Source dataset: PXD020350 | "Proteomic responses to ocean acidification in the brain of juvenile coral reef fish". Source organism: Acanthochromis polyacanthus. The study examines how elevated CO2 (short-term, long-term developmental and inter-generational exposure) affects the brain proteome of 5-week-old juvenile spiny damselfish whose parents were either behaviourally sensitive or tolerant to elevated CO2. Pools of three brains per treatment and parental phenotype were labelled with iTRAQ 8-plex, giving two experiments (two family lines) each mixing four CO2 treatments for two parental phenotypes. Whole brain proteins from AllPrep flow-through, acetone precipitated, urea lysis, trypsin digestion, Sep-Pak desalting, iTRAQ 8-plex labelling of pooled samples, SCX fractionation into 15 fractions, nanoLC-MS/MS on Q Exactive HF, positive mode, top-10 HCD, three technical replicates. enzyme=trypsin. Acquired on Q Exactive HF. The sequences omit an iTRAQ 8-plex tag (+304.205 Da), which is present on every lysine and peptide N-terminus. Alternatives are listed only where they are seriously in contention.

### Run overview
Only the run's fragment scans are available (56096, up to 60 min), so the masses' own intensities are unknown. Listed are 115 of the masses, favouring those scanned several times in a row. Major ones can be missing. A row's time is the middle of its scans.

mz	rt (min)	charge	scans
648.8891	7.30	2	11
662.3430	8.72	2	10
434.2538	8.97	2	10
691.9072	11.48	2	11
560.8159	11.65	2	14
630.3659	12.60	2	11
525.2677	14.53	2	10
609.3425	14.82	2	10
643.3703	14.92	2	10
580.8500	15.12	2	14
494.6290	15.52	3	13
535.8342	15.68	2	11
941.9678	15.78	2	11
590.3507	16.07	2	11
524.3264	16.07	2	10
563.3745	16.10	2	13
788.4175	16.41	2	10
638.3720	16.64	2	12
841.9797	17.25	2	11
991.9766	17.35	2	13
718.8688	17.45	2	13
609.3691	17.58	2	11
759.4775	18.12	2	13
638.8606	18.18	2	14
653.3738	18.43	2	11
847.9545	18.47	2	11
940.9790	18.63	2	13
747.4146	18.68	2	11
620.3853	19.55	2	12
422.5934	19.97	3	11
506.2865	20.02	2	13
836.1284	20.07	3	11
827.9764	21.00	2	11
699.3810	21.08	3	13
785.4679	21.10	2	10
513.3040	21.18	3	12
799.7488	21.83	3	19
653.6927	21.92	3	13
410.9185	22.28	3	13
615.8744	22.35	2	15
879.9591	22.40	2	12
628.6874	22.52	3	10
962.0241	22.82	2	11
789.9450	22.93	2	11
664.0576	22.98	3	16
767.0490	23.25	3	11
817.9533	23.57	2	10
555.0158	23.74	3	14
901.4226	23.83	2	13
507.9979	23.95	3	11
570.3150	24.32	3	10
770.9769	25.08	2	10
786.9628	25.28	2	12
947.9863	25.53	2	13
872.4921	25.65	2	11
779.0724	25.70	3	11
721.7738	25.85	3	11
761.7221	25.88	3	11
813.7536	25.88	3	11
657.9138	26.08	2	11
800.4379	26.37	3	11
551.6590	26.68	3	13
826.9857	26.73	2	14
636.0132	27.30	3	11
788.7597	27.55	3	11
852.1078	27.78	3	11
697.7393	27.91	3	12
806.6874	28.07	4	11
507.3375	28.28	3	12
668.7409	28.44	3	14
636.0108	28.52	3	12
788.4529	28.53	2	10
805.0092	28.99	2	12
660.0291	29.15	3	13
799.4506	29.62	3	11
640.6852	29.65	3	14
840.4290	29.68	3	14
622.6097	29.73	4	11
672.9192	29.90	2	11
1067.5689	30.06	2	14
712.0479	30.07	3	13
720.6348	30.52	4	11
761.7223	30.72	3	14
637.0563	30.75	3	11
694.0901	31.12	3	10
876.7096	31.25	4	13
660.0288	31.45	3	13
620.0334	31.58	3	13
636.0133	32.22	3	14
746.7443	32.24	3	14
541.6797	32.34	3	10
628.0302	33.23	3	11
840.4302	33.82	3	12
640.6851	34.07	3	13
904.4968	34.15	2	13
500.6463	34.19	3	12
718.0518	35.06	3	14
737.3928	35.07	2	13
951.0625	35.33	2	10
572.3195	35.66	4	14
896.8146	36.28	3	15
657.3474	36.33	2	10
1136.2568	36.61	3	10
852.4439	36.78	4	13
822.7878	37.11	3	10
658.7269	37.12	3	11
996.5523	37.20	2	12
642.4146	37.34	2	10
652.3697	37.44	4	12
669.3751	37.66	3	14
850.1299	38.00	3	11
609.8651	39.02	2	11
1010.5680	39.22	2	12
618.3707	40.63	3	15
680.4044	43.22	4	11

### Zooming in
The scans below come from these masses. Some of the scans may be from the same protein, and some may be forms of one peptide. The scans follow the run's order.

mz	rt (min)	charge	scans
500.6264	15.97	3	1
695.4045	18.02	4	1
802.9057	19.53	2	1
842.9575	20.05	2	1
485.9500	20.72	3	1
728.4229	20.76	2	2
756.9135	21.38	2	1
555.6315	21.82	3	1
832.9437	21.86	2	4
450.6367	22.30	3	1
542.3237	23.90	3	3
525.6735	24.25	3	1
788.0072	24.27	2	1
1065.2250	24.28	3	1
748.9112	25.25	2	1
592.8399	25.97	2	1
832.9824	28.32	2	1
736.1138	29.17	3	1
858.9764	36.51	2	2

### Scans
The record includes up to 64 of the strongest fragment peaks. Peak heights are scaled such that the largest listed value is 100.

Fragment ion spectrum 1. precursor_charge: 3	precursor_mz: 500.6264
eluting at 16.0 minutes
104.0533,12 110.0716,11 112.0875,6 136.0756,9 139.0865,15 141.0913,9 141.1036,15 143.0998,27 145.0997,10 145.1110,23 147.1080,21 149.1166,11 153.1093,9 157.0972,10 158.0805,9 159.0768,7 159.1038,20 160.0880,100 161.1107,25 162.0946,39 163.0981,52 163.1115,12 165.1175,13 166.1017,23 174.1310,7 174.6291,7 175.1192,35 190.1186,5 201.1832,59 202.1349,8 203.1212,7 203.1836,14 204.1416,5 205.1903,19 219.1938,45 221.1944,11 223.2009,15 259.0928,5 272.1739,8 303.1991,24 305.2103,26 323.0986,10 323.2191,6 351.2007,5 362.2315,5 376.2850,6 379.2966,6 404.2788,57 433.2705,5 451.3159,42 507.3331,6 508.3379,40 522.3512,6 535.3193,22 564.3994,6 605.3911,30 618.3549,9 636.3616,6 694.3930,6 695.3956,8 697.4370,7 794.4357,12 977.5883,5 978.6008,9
Peptide matches: {"VMTTGTPGK": 0.99}
From: Host cell factor 1 (A0A3Q1FNH3)
Peak assignments: {"y1 +K": 451.3159, "y2 +G": 508.3379, "y3 +P": 605.3911, "y3(2+)": 303.1991, "b1 +V": 404.2788, "b2 +M": 535.3193, "b3 +T": 636.3616, "b5 +TG": 794.4357, "b3-H2O": 618.3549, "a1": 376.2850, "immonium M": 104.0533, "tag ion": 305.2103}

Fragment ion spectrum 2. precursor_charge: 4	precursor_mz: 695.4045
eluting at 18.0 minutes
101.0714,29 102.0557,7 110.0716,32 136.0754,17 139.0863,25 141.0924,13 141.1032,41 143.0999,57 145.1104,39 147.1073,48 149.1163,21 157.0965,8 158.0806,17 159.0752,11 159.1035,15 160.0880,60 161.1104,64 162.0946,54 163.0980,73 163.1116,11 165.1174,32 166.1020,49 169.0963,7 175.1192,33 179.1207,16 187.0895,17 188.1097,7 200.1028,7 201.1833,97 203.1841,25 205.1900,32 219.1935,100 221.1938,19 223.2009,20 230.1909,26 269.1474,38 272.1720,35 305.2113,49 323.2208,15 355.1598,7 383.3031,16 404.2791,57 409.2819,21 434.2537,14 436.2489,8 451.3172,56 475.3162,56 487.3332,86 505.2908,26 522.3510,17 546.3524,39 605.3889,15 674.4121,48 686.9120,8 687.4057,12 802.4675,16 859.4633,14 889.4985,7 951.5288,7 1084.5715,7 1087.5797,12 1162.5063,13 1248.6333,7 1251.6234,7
Peptide matches: {"VAAQQSATGTSVVTVRPSQPGK at M+1": 0.85}
From: Host cell factor 1 (A0A3Q1FNH3)
Peak assignments: {"y1 +K": 451.3172, "y3 +PG": 605.3889, "y10(2+)": 686.9120, "b1 +V": 404.2791, "b2 +A": 475.3162, "b3 +A": 546.3524, "b4 +Q": 674.4121, "b5 +Q": 802.4675, "b6 +S": 889.4985, "immonium Q": 101.0714, "tag ion": 305.2113}

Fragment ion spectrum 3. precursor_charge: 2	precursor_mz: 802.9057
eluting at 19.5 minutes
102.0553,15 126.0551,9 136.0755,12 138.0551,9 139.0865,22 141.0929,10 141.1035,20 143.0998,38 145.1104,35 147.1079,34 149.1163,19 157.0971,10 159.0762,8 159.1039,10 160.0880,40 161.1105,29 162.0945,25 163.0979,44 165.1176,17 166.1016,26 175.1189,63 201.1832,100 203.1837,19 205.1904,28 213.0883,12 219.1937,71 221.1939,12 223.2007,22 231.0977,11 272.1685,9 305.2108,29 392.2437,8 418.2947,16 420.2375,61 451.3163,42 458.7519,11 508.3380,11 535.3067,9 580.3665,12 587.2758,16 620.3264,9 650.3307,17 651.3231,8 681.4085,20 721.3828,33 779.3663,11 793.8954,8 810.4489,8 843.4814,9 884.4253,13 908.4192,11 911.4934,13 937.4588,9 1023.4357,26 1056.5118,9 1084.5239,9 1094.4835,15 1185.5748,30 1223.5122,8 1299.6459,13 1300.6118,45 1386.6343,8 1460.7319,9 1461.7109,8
Peptide matches: {"DTFTDTAISSSR": 0.99}
From: Ataxin 2-like (A0A3Q1G8J9)
Peak assignments: {"y1 +R": 175.1189, "y6": 620.3264, "y7 +T": 721.3828, "y9 +TD": 937.4588, "y10 +F": 1084.5239, "y11 +T": 1185.5748, "b1 +D": 420.2375, "b5": 884.4253, "b7 +TA": 1056.5118, "a1": 392.2437, "prec-H2O(2+)": 793.8954, "tag ion": 305.2108}

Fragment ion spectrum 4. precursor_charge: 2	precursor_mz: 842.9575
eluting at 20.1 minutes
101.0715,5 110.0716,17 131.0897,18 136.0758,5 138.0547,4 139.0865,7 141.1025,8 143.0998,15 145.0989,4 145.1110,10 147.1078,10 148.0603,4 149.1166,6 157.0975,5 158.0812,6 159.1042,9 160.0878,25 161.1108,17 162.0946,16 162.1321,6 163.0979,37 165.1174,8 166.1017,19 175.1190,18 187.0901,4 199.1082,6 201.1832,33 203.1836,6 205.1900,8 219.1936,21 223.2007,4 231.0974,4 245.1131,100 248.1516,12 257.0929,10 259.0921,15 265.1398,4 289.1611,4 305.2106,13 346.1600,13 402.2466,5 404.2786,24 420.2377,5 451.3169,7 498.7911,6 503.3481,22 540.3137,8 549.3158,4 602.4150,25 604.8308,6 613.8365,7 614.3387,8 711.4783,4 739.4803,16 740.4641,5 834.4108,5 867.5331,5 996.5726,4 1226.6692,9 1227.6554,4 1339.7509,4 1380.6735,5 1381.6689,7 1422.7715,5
Peptide matches: {"VVVHQETEITPE": 0.99}
From: Protein 4.1 (A0A3Q1ES37)
Peak assignments: {"y1 +E": 148.0603, "y2 +P": 245.1131, "y3 +T": 346.1600, "b1 +V": 404.2786, "b2 +V": 503.3481, "b3 +V": 602.4150, "b4 +H": 739.4803, "b5 +Q": 867.5331, "b6 +E": 996.5726, "b6(2+)": 498.7911, "b7(2+) +T": 549.3158, "b8 +E": 1226.6692, "b8(2+)": 613.8365, "b9 +I": 1339.7509, "b7-H2O(2+)": 540.3137, "b8-H2O(2+)": 604.8308, "a4": 711.4783, "immonium Q": 101.0715, "immonium H": 110.0716, "tag ion": 305.2106, "b8(2+) iso1": 614.3387}

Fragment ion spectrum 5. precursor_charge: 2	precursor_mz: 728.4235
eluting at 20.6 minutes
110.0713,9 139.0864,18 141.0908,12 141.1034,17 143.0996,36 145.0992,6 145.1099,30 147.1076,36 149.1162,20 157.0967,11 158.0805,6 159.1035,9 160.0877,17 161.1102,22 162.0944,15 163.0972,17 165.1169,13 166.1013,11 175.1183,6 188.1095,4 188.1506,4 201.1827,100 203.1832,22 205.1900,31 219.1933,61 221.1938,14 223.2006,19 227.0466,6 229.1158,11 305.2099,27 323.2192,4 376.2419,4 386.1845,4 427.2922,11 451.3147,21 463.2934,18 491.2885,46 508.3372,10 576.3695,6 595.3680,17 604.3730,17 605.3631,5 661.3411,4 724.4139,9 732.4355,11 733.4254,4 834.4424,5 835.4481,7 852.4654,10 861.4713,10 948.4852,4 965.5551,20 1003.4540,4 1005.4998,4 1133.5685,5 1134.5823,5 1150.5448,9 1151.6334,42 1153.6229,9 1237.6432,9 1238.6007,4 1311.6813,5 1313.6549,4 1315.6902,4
Peptide matches: {"WLQESGK": 0.99}
From: Host cell factor 1 (A0A3Q1FNH3)
Peak assignments: {"y1 +K": 451.3147, "y2 +G": 508.3372, "y3 +S": 595.3680, "y4 +E": 724.4139, "y5 +Q": 852.4654, "y6 +L": 965.5551, "b1 +W": 491.2885, "b2 +L": 604.3730, "b3 +Q": 732.4355, "b4 +E": 861.4713, "y5-NH3": 835.4481, "a1": 463.2934, "tag ion": 305.2099}

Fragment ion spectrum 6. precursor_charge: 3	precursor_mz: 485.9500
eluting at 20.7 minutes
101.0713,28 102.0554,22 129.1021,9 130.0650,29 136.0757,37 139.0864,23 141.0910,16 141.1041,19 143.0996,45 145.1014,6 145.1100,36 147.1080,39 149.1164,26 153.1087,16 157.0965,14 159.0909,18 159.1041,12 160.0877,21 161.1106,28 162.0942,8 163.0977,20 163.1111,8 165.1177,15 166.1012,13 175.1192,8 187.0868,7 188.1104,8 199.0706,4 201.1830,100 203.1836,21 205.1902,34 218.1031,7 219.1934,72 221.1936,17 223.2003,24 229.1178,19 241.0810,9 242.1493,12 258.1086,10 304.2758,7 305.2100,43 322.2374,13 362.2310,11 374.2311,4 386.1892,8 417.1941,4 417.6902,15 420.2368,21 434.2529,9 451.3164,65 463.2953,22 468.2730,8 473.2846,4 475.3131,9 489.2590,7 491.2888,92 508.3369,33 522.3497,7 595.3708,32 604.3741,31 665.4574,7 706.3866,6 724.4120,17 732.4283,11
The same neutral mass as scan 5, at another charge and at about the same time. The peaks in common include scan 5's b1, b2, b3, y1, y2, y3 and y4.
Peptide matches: {"WLQESGK": 0.99}
From: Host cell factor 1 (A0A3Q1FNH3)
Peak assignments: {"y1 +K": 451.3164, "y2 +G": 508.3369, "y3 +S": 595.3708, "y4 +E": 724.4120, "b1 +W": 491.2888, "b2 +L": 604.3741, "b3 +Q": 732.4283, "a1": 463.2953, "immonium Q": 101.0713, "immonium E": 102.0554, "immonium W": 159.0909, "tag ion": 305.2100}

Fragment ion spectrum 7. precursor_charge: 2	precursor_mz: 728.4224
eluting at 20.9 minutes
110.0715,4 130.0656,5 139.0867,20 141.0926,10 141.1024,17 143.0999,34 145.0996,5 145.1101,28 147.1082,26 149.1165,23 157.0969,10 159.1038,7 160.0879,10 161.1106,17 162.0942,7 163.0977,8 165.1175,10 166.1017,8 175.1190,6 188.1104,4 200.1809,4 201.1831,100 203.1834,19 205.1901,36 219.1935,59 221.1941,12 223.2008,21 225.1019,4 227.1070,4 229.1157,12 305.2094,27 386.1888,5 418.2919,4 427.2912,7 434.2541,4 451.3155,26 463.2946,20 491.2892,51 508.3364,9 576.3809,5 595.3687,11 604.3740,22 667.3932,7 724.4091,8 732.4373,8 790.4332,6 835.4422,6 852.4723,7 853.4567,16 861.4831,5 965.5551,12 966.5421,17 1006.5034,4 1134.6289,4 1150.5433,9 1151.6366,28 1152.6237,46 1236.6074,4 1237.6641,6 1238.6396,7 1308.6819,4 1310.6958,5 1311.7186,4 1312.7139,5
The same neutral mass as scan 6, at another charge and at about the same time. Recurring here: that scan's b1, b2, b3, y1, y2, y3 and y4.
Peptide matches: {"WLQESGK": 0.99}
From: Host cell factor 1 (A0A3Q1FNH3)
Peak assignments: {"y1 +K": 451.3155, "y2 +G": 508.3364, "y3 +S": 595.3687, "y4 +E": 724.4091, "y5 +Q": 852.4723, "y6 +L": 965.5551, "b1 +W": 491.2892, "b2 +L": 604.3740, "b3 +Q": 732.4373, "b4 +E": 861.4831, "y5-NH3": 835.4422, "a1": 463.2946, "a2": 576.3809, "tag ion": 305.2094}

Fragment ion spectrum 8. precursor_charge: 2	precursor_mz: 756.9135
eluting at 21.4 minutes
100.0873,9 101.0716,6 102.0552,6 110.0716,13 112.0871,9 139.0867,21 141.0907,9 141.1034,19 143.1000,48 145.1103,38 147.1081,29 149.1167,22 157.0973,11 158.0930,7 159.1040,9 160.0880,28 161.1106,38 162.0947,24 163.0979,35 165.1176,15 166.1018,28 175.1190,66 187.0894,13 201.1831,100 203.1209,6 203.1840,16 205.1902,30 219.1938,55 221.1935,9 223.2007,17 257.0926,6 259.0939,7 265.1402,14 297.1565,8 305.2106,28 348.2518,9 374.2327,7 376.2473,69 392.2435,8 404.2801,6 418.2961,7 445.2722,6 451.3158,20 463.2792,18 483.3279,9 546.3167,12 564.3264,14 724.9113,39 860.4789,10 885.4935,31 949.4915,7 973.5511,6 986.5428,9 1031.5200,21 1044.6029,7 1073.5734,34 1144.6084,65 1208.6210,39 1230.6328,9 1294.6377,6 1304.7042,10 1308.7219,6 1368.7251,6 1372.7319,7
Peptide matches: {"ASTPAQLAFM(ox)R": 0.99}
From: Host cell factor 1 (A0A3Q1FNH3)
Peak assignments: {"y1 +R": 175.1190, "y8": 949.4915, "b1 +A": 376.2473, "b2 +S": 463.2792, "b3 +T": 564.3264, "b6 +PAQ": 860.4789, "b7 +L": 973.5511, "b8 +A": 1044.6029, "y1-NH3": 158.0930, "y8-CH4SO": 885.4935, "y9-CH4SO": 986.5428, "y10-CH4SO": 1073.5734, "b2-H2O": 445.2722, "b3-H2O": 546.3167, "a1": 348.2518, "prec-CH4SO(2+)": 724.9113, "immonium Q": 101.0716, "immonium R-NH3": 112.0871, "tag ion": 305.2106}

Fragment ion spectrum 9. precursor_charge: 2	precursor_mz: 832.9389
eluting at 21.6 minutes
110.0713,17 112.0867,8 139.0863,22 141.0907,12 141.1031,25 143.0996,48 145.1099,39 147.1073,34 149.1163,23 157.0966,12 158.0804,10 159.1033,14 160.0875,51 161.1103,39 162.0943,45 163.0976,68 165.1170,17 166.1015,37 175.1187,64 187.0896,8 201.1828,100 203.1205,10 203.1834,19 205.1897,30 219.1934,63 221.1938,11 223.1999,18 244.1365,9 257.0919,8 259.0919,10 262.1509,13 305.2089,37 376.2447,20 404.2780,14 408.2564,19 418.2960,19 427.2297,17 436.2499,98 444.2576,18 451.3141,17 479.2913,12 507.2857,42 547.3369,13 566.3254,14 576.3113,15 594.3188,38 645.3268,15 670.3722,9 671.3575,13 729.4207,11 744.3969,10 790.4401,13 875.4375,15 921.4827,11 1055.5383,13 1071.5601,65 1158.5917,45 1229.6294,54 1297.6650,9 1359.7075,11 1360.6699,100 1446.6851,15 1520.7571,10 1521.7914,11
Peptide matches: {"MASPVMVSNPATR": 0.99}
From: Host cell factor 1 (A0A3Q1FNH3)
Peak assignments: {"y1 +R": 175.1187, "y4 +PAT": 444.2576, "y6 +SN": 645.3268, "y7 +V": 744.3969, "y8 +M": 875.4375, "y10 +PV": 1071.5601, "y11 +S": 1158.5917, "y12 +A": 1229.6294, "b1 +M": 436.2499, "b2 +A": 507.2857, "b3 +S": 594.3188, "b5 +PV": 790.4401, "b6 +M": 921.4827, "y4-NH3": 427.2297, "b3-H2O": 576.3113, "a1": 408.2564, "a2": 479.2913, "a3": 566.3254, "immonium R-NH3": 112.0867, "tag ion": 305.2089}

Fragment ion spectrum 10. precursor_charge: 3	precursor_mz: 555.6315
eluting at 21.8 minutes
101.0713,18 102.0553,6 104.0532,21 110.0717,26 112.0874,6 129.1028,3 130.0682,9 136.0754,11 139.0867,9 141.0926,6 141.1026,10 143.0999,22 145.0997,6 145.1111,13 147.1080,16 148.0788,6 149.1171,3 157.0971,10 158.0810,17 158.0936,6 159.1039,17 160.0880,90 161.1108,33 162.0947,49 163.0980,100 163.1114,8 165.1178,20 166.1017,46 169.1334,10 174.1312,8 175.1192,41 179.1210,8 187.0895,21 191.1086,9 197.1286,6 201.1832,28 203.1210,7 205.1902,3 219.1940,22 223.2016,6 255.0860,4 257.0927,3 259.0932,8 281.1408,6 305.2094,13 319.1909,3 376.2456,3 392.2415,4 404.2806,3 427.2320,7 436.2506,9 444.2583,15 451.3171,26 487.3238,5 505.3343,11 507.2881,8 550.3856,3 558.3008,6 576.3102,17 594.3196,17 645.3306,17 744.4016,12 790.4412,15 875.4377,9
The same neutral mass as scan 9, at another charge and at about the same time. The peaks in common include scan 9's b2, b3, b5, y1, y4, y6, y7 and y8.
Peptide matches: {"MASPVMVSNPATR": 0.99}
From: Host cell factor 1 (A0A3Q1FNH3)
Peak assignments: {"y1 +R": 175.1192, "y4 +PAT": 444.2583, "y5 +N": 558.3008, "y6 +S": 645.3306, "y7 +V": 744.4016, "y8 +M": 875.4377, "b1 +M": 436.2506, "b2 +A": 507.2881, "b3 +S": 594.3196, "b5 +PV": 790.4412, "y1-NH3": 158.0936, "y4-NH3": 427.2320, "b3-H2O": 576.3102, "immonium M": 104.0532, "immonium R-NH3": 112.0874, "tag ion": 305.2094}

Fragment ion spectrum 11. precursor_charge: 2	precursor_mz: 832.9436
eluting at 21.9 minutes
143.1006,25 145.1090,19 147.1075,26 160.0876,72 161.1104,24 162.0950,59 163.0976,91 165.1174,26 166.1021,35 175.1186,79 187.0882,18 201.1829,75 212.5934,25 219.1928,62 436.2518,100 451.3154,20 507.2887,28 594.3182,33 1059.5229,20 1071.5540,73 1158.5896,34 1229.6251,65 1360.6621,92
The same neutral mass as scan 10, at another charge and at about the same time. Shared peaks include that scan's b1, b2, b3 and y1.
Peptide matches: {"MASPVMVSNPATR": 0.90}
From: Host cell factor 1 (A0A3Q1FNH3)
Peak assignments: {"y1 +R": 175.1186, "y10": 1071.5540, "y11 +S": 1158.5896, "y12 +A": 1229.6251, "b1 +M": 436.2518, "b2 +A": 507.2887, "b3 +S": 594.3182}

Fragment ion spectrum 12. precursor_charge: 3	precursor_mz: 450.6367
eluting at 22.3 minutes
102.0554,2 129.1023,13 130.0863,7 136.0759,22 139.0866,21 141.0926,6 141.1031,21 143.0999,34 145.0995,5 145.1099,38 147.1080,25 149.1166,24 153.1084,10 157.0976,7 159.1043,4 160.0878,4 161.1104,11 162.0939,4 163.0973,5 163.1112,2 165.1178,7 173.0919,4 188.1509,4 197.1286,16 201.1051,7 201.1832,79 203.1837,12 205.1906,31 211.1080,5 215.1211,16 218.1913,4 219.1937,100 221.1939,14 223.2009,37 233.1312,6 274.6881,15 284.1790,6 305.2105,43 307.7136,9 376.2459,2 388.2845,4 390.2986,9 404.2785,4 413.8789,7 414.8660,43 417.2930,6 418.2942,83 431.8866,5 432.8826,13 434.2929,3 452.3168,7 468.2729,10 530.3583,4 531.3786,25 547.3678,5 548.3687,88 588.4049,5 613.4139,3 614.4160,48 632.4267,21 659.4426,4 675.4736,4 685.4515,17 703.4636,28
Peptide matches: {"IITAVPK": 0.95}
From: Host cell factor 1 (A0A3Q1FNH3)
Peak assignments: {"y2 +PK": 548.3687, "y2(2+)": 274.6881, "b1 +I": 418.2942, "b2 +I": 531.3786, "b3 +T": 632.4267, "b4 +A": 703.4636, "y1-NH3": 434.2929, "y2-H2O": 530.3583, "b3-H2O": 614.4160, "b4-H2O": 685.4515, "a1": 390.2986, "tag ion": 305.2105}

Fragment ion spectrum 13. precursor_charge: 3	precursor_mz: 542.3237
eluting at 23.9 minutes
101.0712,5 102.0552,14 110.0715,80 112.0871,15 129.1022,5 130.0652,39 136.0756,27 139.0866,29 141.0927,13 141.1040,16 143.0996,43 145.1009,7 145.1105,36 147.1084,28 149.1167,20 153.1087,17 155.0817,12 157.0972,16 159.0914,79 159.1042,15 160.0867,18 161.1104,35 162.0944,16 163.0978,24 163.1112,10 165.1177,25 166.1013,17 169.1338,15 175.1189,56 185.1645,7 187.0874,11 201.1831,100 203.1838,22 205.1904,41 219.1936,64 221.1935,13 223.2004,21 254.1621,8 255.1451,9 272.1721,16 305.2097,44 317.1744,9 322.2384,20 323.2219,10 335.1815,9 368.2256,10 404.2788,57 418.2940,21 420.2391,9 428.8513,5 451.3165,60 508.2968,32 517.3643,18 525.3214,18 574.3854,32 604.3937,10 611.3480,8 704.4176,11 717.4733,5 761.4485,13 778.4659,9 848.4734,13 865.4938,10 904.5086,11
Peptide matches: {"VLGWSGPVPRPR": 0.99}
From: Host cell factor 1 (A0A3Q1FNH3)
Peak assignments: {"y1 +R": 175.1189, "y2 +P": 272.1721, "y4 +PR": 525.3214, "y7 +GPV": 778.4659, "y8 +S": 865.4938, "y11(2+) +LGW": 611.3480, "b1 +V": 404.2788, "b2 +L": 517.3643, "b3 +G": 574.3854, "b6 +WSG": 904.5086, "y2-H2O": 254.1621, "y2-NH3": 255.1451, "y4-NH3": 508.2968, "y6-NH3": 704.4176, "y7-NH3": 761.4485, "y8-NH3": 848.4734, "immonium R-NH3": 112.0871, "immonium W": 159.0914, "tag ion": 305.2097}

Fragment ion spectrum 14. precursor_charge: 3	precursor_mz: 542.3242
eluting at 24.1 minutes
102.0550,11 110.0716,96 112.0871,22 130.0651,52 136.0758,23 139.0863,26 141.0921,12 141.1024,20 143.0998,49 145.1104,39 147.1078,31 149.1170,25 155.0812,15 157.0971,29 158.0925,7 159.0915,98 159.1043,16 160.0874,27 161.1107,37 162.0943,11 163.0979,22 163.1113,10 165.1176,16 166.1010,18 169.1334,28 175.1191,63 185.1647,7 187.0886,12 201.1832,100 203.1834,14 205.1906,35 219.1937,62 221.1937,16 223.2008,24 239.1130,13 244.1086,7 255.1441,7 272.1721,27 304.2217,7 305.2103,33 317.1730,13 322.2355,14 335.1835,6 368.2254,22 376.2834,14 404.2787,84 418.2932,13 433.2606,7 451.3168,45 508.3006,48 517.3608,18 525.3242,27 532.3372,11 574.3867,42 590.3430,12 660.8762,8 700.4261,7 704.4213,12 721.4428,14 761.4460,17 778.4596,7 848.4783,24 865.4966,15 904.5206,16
Same precursor as scan 13 and at about the same time. Shared peaks include that scan's b2, b3, b6, y1, y2, y4, y7 and y8.
Peptide matches: {"VLGWSGPVPRPR": 0.99}
From: Host cell factor 1 (A0A3Q1FNH3)
Peak assignments: {"y1 +R": 175.1191, "y2 +P": 272.1721, "y4 +PR": 525.3242, "y6 +PV": 721.4428, "y7 +G": 778.4596, "y8 +S": 865.4966, "y8(2+)": 433.2606, "b1 +V": 404.2787, "b2 +L": 517.3608, "b3 +G": 574.3867, "b6 +WSG": 904.5206, "y1-NH3": 158.0925, "y2-NH3": 255.1441, "y4-NH3": 508.3006, "y6-NH3": 704.4213, "y7-NH3": 761.4460, "y8-NH3": 848.4783, "a1": 376.2834, "immonium R-NH3": 112.0871, "immonium W": 159.0915, "tag ion": 305.2103}

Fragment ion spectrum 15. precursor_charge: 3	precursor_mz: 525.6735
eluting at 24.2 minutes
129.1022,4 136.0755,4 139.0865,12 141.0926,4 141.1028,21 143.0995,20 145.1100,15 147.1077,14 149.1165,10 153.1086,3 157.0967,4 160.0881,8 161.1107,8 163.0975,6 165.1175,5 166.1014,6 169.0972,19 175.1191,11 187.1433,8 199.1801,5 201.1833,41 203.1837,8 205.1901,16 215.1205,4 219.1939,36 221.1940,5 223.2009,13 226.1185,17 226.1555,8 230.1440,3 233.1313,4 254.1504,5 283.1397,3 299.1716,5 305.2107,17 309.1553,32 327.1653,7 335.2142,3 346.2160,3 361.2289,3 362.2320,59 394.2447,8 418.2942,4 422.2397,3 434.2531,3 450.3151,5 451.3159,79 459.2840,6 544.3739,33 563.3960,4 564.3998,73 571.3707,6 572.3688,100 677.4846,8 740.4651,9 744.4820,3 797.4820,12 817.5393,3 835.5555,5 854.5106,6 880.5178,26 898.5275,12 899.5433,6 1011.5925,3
Peptide matches: {"GPLPAGTILK": 0.99}
From: Host cell factor 1 (A0A3Q1FNH3)
Peak assignments: {"y1 +K": 451.3159, "y2 +L": 564.3998, "y3 +I": 677.4846, "y5 +GT": 835.5555, "b1 +G": 362.2320, "b2 +P": 459.2840, "b3 +L": 572.3688, "b5 +PA": 740.4651, "b6 +G": 797.4820, "b7 +T": 898.5275, "y5-H2O": 817.5393, "b7-H2O": 880.5178, "a3": 544.3739, "int(PA-CO)": 141.1028, "int(PA)": 169.0972, "int(PAG)": 226.1185, "int(PAGT)": 327.1653, "tag ion": 305.2107}

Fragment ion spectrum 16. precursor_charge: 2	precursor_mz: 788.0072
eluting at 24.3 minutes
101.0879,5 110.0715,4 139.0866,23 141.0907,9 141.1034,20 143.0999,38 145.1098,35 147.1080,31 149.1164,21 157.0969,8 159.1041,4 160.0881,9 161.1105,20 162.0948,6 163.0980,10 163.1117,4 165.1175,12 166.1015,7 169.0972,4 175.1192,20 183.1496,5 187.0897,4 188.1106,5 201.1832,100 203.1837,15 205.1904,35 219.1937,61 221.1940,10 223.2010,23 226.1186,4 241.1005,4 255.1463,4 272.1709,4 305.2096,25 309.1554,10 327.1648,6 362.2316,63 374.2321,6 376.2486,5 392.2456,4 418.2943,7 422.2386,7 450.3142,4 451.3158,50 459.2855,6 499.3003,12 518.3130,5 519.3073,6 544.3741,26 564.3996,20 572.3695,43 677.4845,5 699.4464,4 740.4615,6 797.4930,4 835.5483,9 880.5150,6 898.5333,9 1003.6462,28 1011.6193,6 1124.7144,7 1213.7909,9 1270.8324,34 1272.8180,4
Same neutral mass as scan 15, in a different charge state and at about the same time. Recurring here: that scan's b3, b5, b6, b7, y1, y2, y3 and y5.
Peptide matches: {"GPLPAGTILK": 0.99}
From: Host cell factor 1 (A0A3Q1FNH3)
Peak assignments: {"y1 +K": 451.3158, "y2 +L": 564.3996, "y3 +I": 677.4845, "y5 +GT": 835.5483, "y7 +PA": 1003.6462, "y9 +PL": 1213.7909, "b1 +G": 362.2316, "b2 +P": 459.2855, "b3 +L": 572.3695, "b5 +PA": 740.4615, "b6 +G": 797.4930, "b7 +T": 898.5333, "b8 +I": 1011.6193, "b9 +L": 1124.7144, "b7-H2O": 880.5150, "a3": 544.3741, "int(PAG)": 226.1186, "int(PAGT)": 327.1648}

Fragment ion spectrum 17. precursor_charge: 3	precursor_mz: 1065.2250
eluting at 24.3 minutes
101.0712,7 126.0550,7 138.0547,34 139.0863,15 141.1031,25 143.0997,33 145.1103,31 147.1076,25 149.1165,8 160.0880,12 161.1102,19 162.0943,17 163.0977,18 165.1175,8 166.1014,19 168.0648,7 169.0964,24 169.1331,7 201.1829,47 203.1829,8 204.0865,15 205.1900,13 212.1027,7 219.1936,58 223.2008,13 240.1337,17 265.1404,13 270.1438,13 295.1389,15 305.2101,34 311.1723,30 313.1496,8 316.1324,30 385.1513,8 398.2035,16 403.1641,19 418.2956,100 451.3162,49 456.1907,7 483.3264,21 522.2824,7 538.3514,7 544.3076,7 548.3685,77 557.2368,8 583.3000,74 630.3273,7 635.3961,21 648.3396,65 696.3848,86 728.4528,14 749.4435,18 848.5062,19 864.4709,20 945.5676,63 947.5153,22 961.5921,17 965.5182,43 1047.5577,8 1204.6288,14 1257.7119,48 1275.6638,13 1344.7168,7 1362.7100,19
Peptide matches: {"YDIPATPAAASPAM(ox)SATPSQPVNSPK": 0.99}
From: Host cell factor 1 (A0A3Q1FNH3)
Peak assignments: {"y1 +K": 451.3162, "y2 +P": 548.3685, "y3 +S": 635.3961, "y4 +N": 749.4435, "y5 +V": 848.5062, "y6 +P": 945.5676, "y9 +PSQ": 1257.7119, "b2 +YD": 583.3000, "b3 +I": 696.3848, "b5 +PA": 864.4709, "b6 +T": 965.5182, "b9 +PAA": 1204.6288, "b10 +A": 1275.6638, "b11 +S": 1362.7100, "b6-H2O": 947.5153, "b11-H2O": 1344.7168, "int(PAA)": 240.1337, "int(PAT)": 270.1438, "int(PSQ-H2O)": 295.1389, "int(PVN)": 311.1723, "int(PSQ)": 313.1496, "int(PAM(ox))": 316.1324, "int(PVNS)": 398.2035, "int(SPAM(ox))": 403.1641, "immonium Q": 101.0712, "tag ion": 305.2101}

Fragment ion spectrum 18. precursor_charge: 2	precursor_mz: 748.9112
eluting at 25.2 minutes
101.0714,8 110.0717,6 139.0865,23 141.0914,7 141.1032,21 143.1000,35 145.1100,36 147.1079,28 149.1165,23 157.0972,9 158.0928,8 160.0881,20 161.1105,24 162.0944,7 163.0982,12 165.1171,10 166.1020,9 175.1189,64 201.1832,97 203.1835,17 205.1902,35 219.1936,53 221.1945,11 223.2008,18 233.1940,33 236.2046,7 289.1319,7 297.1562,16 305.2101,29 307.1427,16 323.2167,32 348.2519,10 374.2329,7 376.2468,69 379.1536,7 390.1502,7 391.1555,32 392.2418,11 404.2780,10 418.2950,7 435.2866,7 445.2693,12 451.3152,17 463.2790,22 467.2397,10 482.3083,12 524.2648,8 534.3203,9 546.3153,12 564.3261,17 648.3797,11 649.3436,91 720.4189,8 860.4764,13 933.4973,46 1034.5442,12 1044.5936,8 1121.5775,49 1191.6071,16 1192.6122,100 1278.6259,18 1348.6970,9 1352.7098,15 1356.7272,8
Compared with scan 8, the neutral mass is about 16.00 Da lighter. Recurring here: that scan's b1, b2, b3, b6, b8 and y1. Moved by the same mass: that scan's y8 to 933.4973.
Peptide matches: {"ASTPAQLAFMR": 0.99}
From: Host cell factor 1 (A0A3Q1FNH3)
Peak assignments: {"y1 +R": 175.1189, "y4 +AFM": 524.2648, "y8": 933.4973, "y9 +T": 1034.5442, "y10 +S": 1121.5775, "b1 +A": 376.2468, "b2 +S": 463.2790, "b3 +T": 564.3261, "b6 +PAQ": 860.4764, "b8 +LA": 1044.5936, "y1-NH3": 158.0928, "y2-NH3": 289.1319, "b2-H2O": 445.2693, "b3-H2O": 546.3153, "a1": 348.2519, "a2": 435.2866, "int(PAQ)": 297.1562, "immonium Q": 101.0714, "tag ion": 305.2101}

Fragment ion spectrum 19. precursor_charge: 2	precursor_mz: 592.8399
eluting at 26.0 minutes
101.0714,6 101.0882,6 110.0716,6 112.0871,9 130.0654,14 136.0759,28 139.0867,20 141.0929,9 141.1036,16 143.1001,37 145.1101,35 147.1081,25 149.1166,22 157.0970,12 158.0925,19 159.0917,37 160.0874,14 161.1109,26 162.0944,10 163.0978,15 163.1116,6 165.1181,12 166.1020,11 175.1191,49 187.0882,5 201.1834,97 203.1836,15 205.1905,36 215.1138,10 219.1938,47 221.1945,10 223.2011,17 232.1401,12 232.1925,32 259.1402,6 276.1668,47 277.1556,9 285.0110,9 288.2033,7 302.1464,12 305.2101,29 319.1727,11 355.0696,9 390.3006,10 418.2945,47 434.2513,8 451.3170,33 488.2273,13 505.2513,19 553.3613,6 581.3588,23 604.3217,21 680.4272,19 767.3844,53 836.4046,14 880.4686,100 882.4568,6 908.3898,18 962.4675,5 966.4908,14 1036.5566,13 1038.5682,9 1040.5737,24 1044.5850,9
Peptide matches: {"LYVWSGR": 0.99}
From: Host cell factor 1 (A0A3Q1FNH3)
Peak assignments: {"y1 +R": 175.1191, "y2 +G": 232.1401, "y3 +S": 319.1727, "y4 +W": 505.2513, "y5 +V": 604.3217, "y6 +Y": 767.3844, "b1 +L": 418.2945, "b2 +Y": 581.3588, "b3 +V": 680.4272, "y1-NH3": 158.0925, "y2-NH3": 215.1138, "y3-NH3": 302.1464, "y4-NH3": 488.2273, "a1": 390.3006, "a2": 553.3613, "immonium R-NH3": 112.0871, "immonium Y": 136.0759, "immonium W": 159.0917, "tag ion": 305.2101}

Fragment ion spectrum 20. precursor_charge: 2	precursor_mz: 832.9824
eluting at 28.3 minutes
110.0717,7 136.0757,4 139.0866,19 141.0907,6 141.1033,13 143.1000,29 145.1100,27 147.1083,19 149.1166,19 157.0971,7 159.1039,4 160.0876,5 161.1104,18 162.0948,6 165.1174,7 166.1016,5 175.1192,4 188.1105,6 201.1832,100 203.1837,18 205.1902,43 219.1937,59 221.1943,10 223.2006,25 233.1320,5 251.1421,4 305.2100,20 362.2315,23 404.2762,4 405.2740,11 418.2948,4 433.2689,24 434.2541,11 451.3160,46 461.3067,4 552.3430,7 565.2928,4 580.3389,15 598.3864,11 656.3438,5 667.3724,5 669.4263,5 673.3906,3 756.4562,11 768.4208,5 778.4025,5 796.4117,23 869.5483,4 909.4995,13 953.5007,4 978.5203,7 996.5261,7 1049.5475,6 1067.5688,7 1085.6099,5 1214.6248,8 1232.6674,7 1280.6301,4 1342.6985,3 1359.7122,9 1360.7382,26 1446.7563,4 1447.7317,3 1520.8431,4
Peptide matches: {"GAFSEISAFK": 0.90}
From: Host cell factor 1 (A0A3Q1FNH3)
Peak assignments: {"y1 +K": 451.3160, "y2 +F": 598.3864, "y3 +A": 669.4263, "y4 +S": 756.4562, "y5 +I": 869.5483, "y7 +SE": 1085.6099, "y8 +F": 1232.6674, "b1 +G": 362.2315, "b2 +A": 433.2689, "b3 +F": 580.3389, "b4 +S": 667.3724, "b5 +E": 796.4117, "b6 +I": 909.4995, "b7 +S": 996.5261, "b8 +A": 1067.5688, "b9 +F": 1214.6248, "b5-H2O": 778.4025, "b7-H2O": 978.5203, "b8-H2O": 1049.5475, "a2": 405.2740, "a3": 552.3430, "a5": 768.4208, "tag ion": 305.2100}

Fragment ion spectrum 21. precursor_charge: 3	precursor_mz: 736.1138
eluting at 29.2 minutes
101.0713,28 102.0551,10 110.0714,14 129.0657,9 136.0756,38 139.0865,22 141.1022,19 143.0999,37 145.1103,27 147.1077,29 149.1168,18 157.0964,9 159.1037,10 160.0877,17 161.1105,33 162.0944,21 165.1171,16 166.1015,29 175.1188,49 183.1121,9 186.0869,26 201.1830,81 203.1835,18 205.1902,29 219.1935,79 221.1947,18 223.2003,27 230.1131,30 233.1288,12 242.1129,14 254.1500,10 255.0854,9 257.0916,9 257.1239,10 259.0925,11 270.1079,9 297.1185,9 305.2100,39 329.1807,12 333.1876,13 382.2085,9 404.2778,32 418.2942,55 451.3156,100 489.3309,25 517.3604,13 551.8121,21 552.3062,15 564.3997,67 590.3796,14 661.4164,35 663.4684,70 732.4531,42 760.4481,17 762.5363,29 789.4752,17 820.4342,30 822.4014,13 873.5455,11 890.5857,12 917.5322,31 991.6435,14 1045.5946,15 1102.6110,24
Peptide matches: {"LATAAGQQGLTQVVLK": 0.99}
From: Host cell factor 1 (A0A3Q1FNH3)
Peak assignments: {"y1 +K": 451.3156, "y2 +L": 564.3997, "y3 +V": 663.4684, "y4 +V": 762.5363, "y6 +TQ": 991.6435, "b1 +L": 418.2942, "b2 +A": 489.3309, "b3 +T": 590.3796, "b4 +A": 661.4164, "b5 +A": 732.4531, "b6 +G": 789.4752, "b7 +Q": 917.5322, "b8 +Q": 1045.5946, "b9 +G": 1102.6110, "int(AGQ)": 257.1239, "int(TQV)": 329.1807, "immonium Q": 101.0713, "tag ion": 305.2100}

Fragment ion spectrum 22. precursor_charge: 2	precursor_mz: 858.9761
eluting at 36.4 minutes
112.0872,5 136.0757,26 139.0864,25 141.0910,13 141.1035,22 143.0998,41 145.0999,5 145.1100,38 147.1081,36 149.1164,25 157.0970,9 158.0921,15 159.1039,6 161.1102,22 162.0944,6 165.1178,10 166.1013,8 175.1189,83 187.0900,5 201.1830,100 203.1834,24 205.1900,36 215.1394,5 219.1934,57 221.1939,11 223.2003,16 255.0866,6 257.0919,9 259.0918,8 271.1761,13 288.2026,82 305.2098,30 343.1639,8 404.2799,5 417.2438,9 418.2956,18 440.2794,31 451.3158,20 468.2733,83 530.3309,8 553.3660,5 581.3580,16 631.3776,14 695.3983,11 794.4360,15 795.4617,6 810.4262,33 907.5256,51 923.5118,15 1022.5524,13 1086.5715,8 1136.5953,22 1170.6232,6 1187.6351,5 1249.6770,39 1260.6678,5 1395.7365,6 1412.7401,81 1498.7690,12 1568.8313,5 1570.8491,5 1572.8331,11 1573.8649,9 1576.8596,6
Peptide matches: {"YLNDLYTLELR": 0.99}
From: Host cell factor 1 (A0A3Q1FNH3)
Peak assignments: {"y1 +R": 175.1189, "y2 +L": 288.2026, "y3 +E": 417.2438, "y4 +L": 530.3309, "y5 +T": 631.3776, "y6 +Y": 794.4360, "y7 +L": 907.5256, "y8 +D": 1022.5524, "y9 +N": 1136.5953, "y10 +L": 1249.6770, "b1 +Y": 468.2733, "b2 +L": 581.3580, "b3 +N": 695.3983, "b4 +D": 810.4262, "b5 +L": 923.5118, "b6 +Y": 1086.5715, "b7 +T": 1187.6351, "y1-NH3": 158.0921, "y2-NH3": 271.1761, "b9-NH3": 1412.7401, "a1": 440.2794, "a2": 553.3660, "int(TL)": 215.1394, "immonium R-NH3": 112.0872, "immonium Y": 136.0757, "tag ion": 305.2098}

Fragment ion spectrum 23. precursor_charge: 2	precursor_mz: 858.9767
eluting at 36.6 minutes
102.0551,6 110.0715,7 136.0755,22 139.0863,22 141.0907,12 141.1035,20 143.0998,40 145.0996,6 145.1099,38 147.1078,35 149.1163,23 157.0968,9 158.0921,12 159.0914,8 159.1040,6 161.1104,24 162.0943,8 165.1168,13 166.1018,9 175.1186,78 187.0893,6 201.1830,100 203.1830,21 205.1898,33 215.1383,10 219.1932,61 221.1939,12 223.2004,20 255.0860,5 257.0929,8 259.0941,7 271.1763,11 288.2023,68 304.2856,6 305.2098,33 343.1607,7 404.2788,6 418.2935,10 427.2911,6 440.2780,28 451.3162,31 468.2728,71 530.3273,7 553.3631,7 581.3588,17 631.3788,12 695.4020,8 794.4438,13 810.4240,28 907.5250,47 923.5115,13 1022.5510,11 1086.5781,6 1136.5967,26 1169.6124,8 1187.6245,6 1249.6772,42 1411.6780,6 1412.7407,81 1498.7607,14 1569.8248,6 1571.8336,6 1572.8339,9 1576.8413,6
The same precursor as scan 22 and at about the same time. Recurring here: that scan's y2, y4, y5, y6, y7, y8, y9 and y10.
Peptide matches: {"YLNDLYTLELR": 0.99}
From: Host cell factor 1 (A0A3Q1FNH3)
Peak assignments: {"y1 +R": 175.1186, "y2 +L": 288.2023, "y4 +LE": 530.3273, "y5 +T": 631.3788, "y6 +Y": 794.4438, "y7 +L": 907.5250, "y8 +D": 1022.5510, "y9 +N": 1136.5967, "y10 +L": 1249.6772, "b1 +Y": 468.2728, "b2 +L": 581.3588, "b3 +N": 695.4020, "b4 +D": 810.4240, "b5 +L": 923.5115, "b6 +Y": 1086.5781, "b7 +T": 1187.6245, "y1-NH3": 158.0921, "y2-NH3": 271.1763, "b7-H2O": 1169.6124, "a1": 440.2780, "a2": 553.3631, "int(TL)": 215.1383, "int(LND)": 343.1607, "immonium E": 102.0551, "immonium Y": 136.0755, "tag ion": 305.2098}

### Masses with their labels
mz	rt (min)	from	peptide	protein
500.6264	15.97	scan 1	VMTTGTPGK	Host cell factor 1 (A0A3Q1FNH3)
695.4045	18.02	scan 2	VAAQQSATGTSVVTVRPSQPGK at M+1	Host cell factor 1 (A0A3Q1FNH3)
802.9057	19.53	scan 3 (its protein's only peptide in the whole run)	DTFTDTAISSSR	Ataxin 2-like (A0A3Q1G8J9) (rests on one peptide)
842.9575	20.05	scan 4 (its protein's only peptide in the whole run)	VVVHQETEITPE	Protein 4.1 (A0A3Q1ES37) (rests on one peptide)
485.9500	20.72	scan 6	WLQESGK	Host cell factor 1 (A0A3Q1FNH3)
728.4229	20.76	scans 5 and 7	WLQESGK	Host cell factor 1 (A0A3Q1FNH3)
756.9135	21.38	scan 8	ASTPAQLAFM(ox)R	Host cell factor 1 (A0A3Q1FNH3)
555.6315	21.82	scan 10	MASPVMVSNPATR	Host cell factor 1 (A0A3Q1FNH3)
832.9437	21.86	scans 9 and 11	MASPVMVSNPATR	Host cell factor 1 (A0A3Q1FNH3)
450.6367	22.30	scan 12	IITAVPK	Host cell factor 1 (A0A3Q1FNH3)
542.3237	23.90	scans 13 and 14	VLGWSGPVPRPR	Host cell factor 1 (A0A3Q1FNH3)
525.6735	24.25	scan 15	GPLPAGTILK	Host cell factor 1 (A0A3Q1FNH3)
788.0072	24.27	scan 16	GPLPAGTILK	Host cell factor 1 (A0A3Q1FNH3)
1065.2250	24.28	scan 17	YDIPATPAAASPAM(ox)SATPSQPVNSPK	Host cell factor 1 (A0A3Q1FNH3)
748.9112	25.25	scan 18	ASTPAQLAFMR	Host cell factor 1 (A0A3Q1FNH3)
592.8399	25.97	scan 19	LYVWSGR	Host cell factor 1 (A0A3Q1FNH3)
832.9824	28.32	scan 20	GAFSEISAFK	Host cell factor 1 (A0A3Q1FNH3)
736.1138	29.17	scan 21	LATAAGQQGLTQVVLK	Host cell factor 1 (A0A3Q1FNH3)
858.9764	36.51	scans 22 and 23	YLNDLYTLELR	Host cell factor 1 (A0A3Q1FNH3)

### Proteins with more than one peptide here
- Scans 1, 2, 5, 6, 7, 8, 9, 10, 11, 12, 13, 14, 15, 16, 17, 18, 19, 20, 21, 22 and 23: 13 peptides of Host cell factor 1 (A0A3Q1FNH3). These scans cover residues 23-34, 170-180, 335-341, 401-426, 448-469, 549-561, 666-675, 754-785, 1551-1560, 1615-1625 and 1674-1680 of its 1710 residues.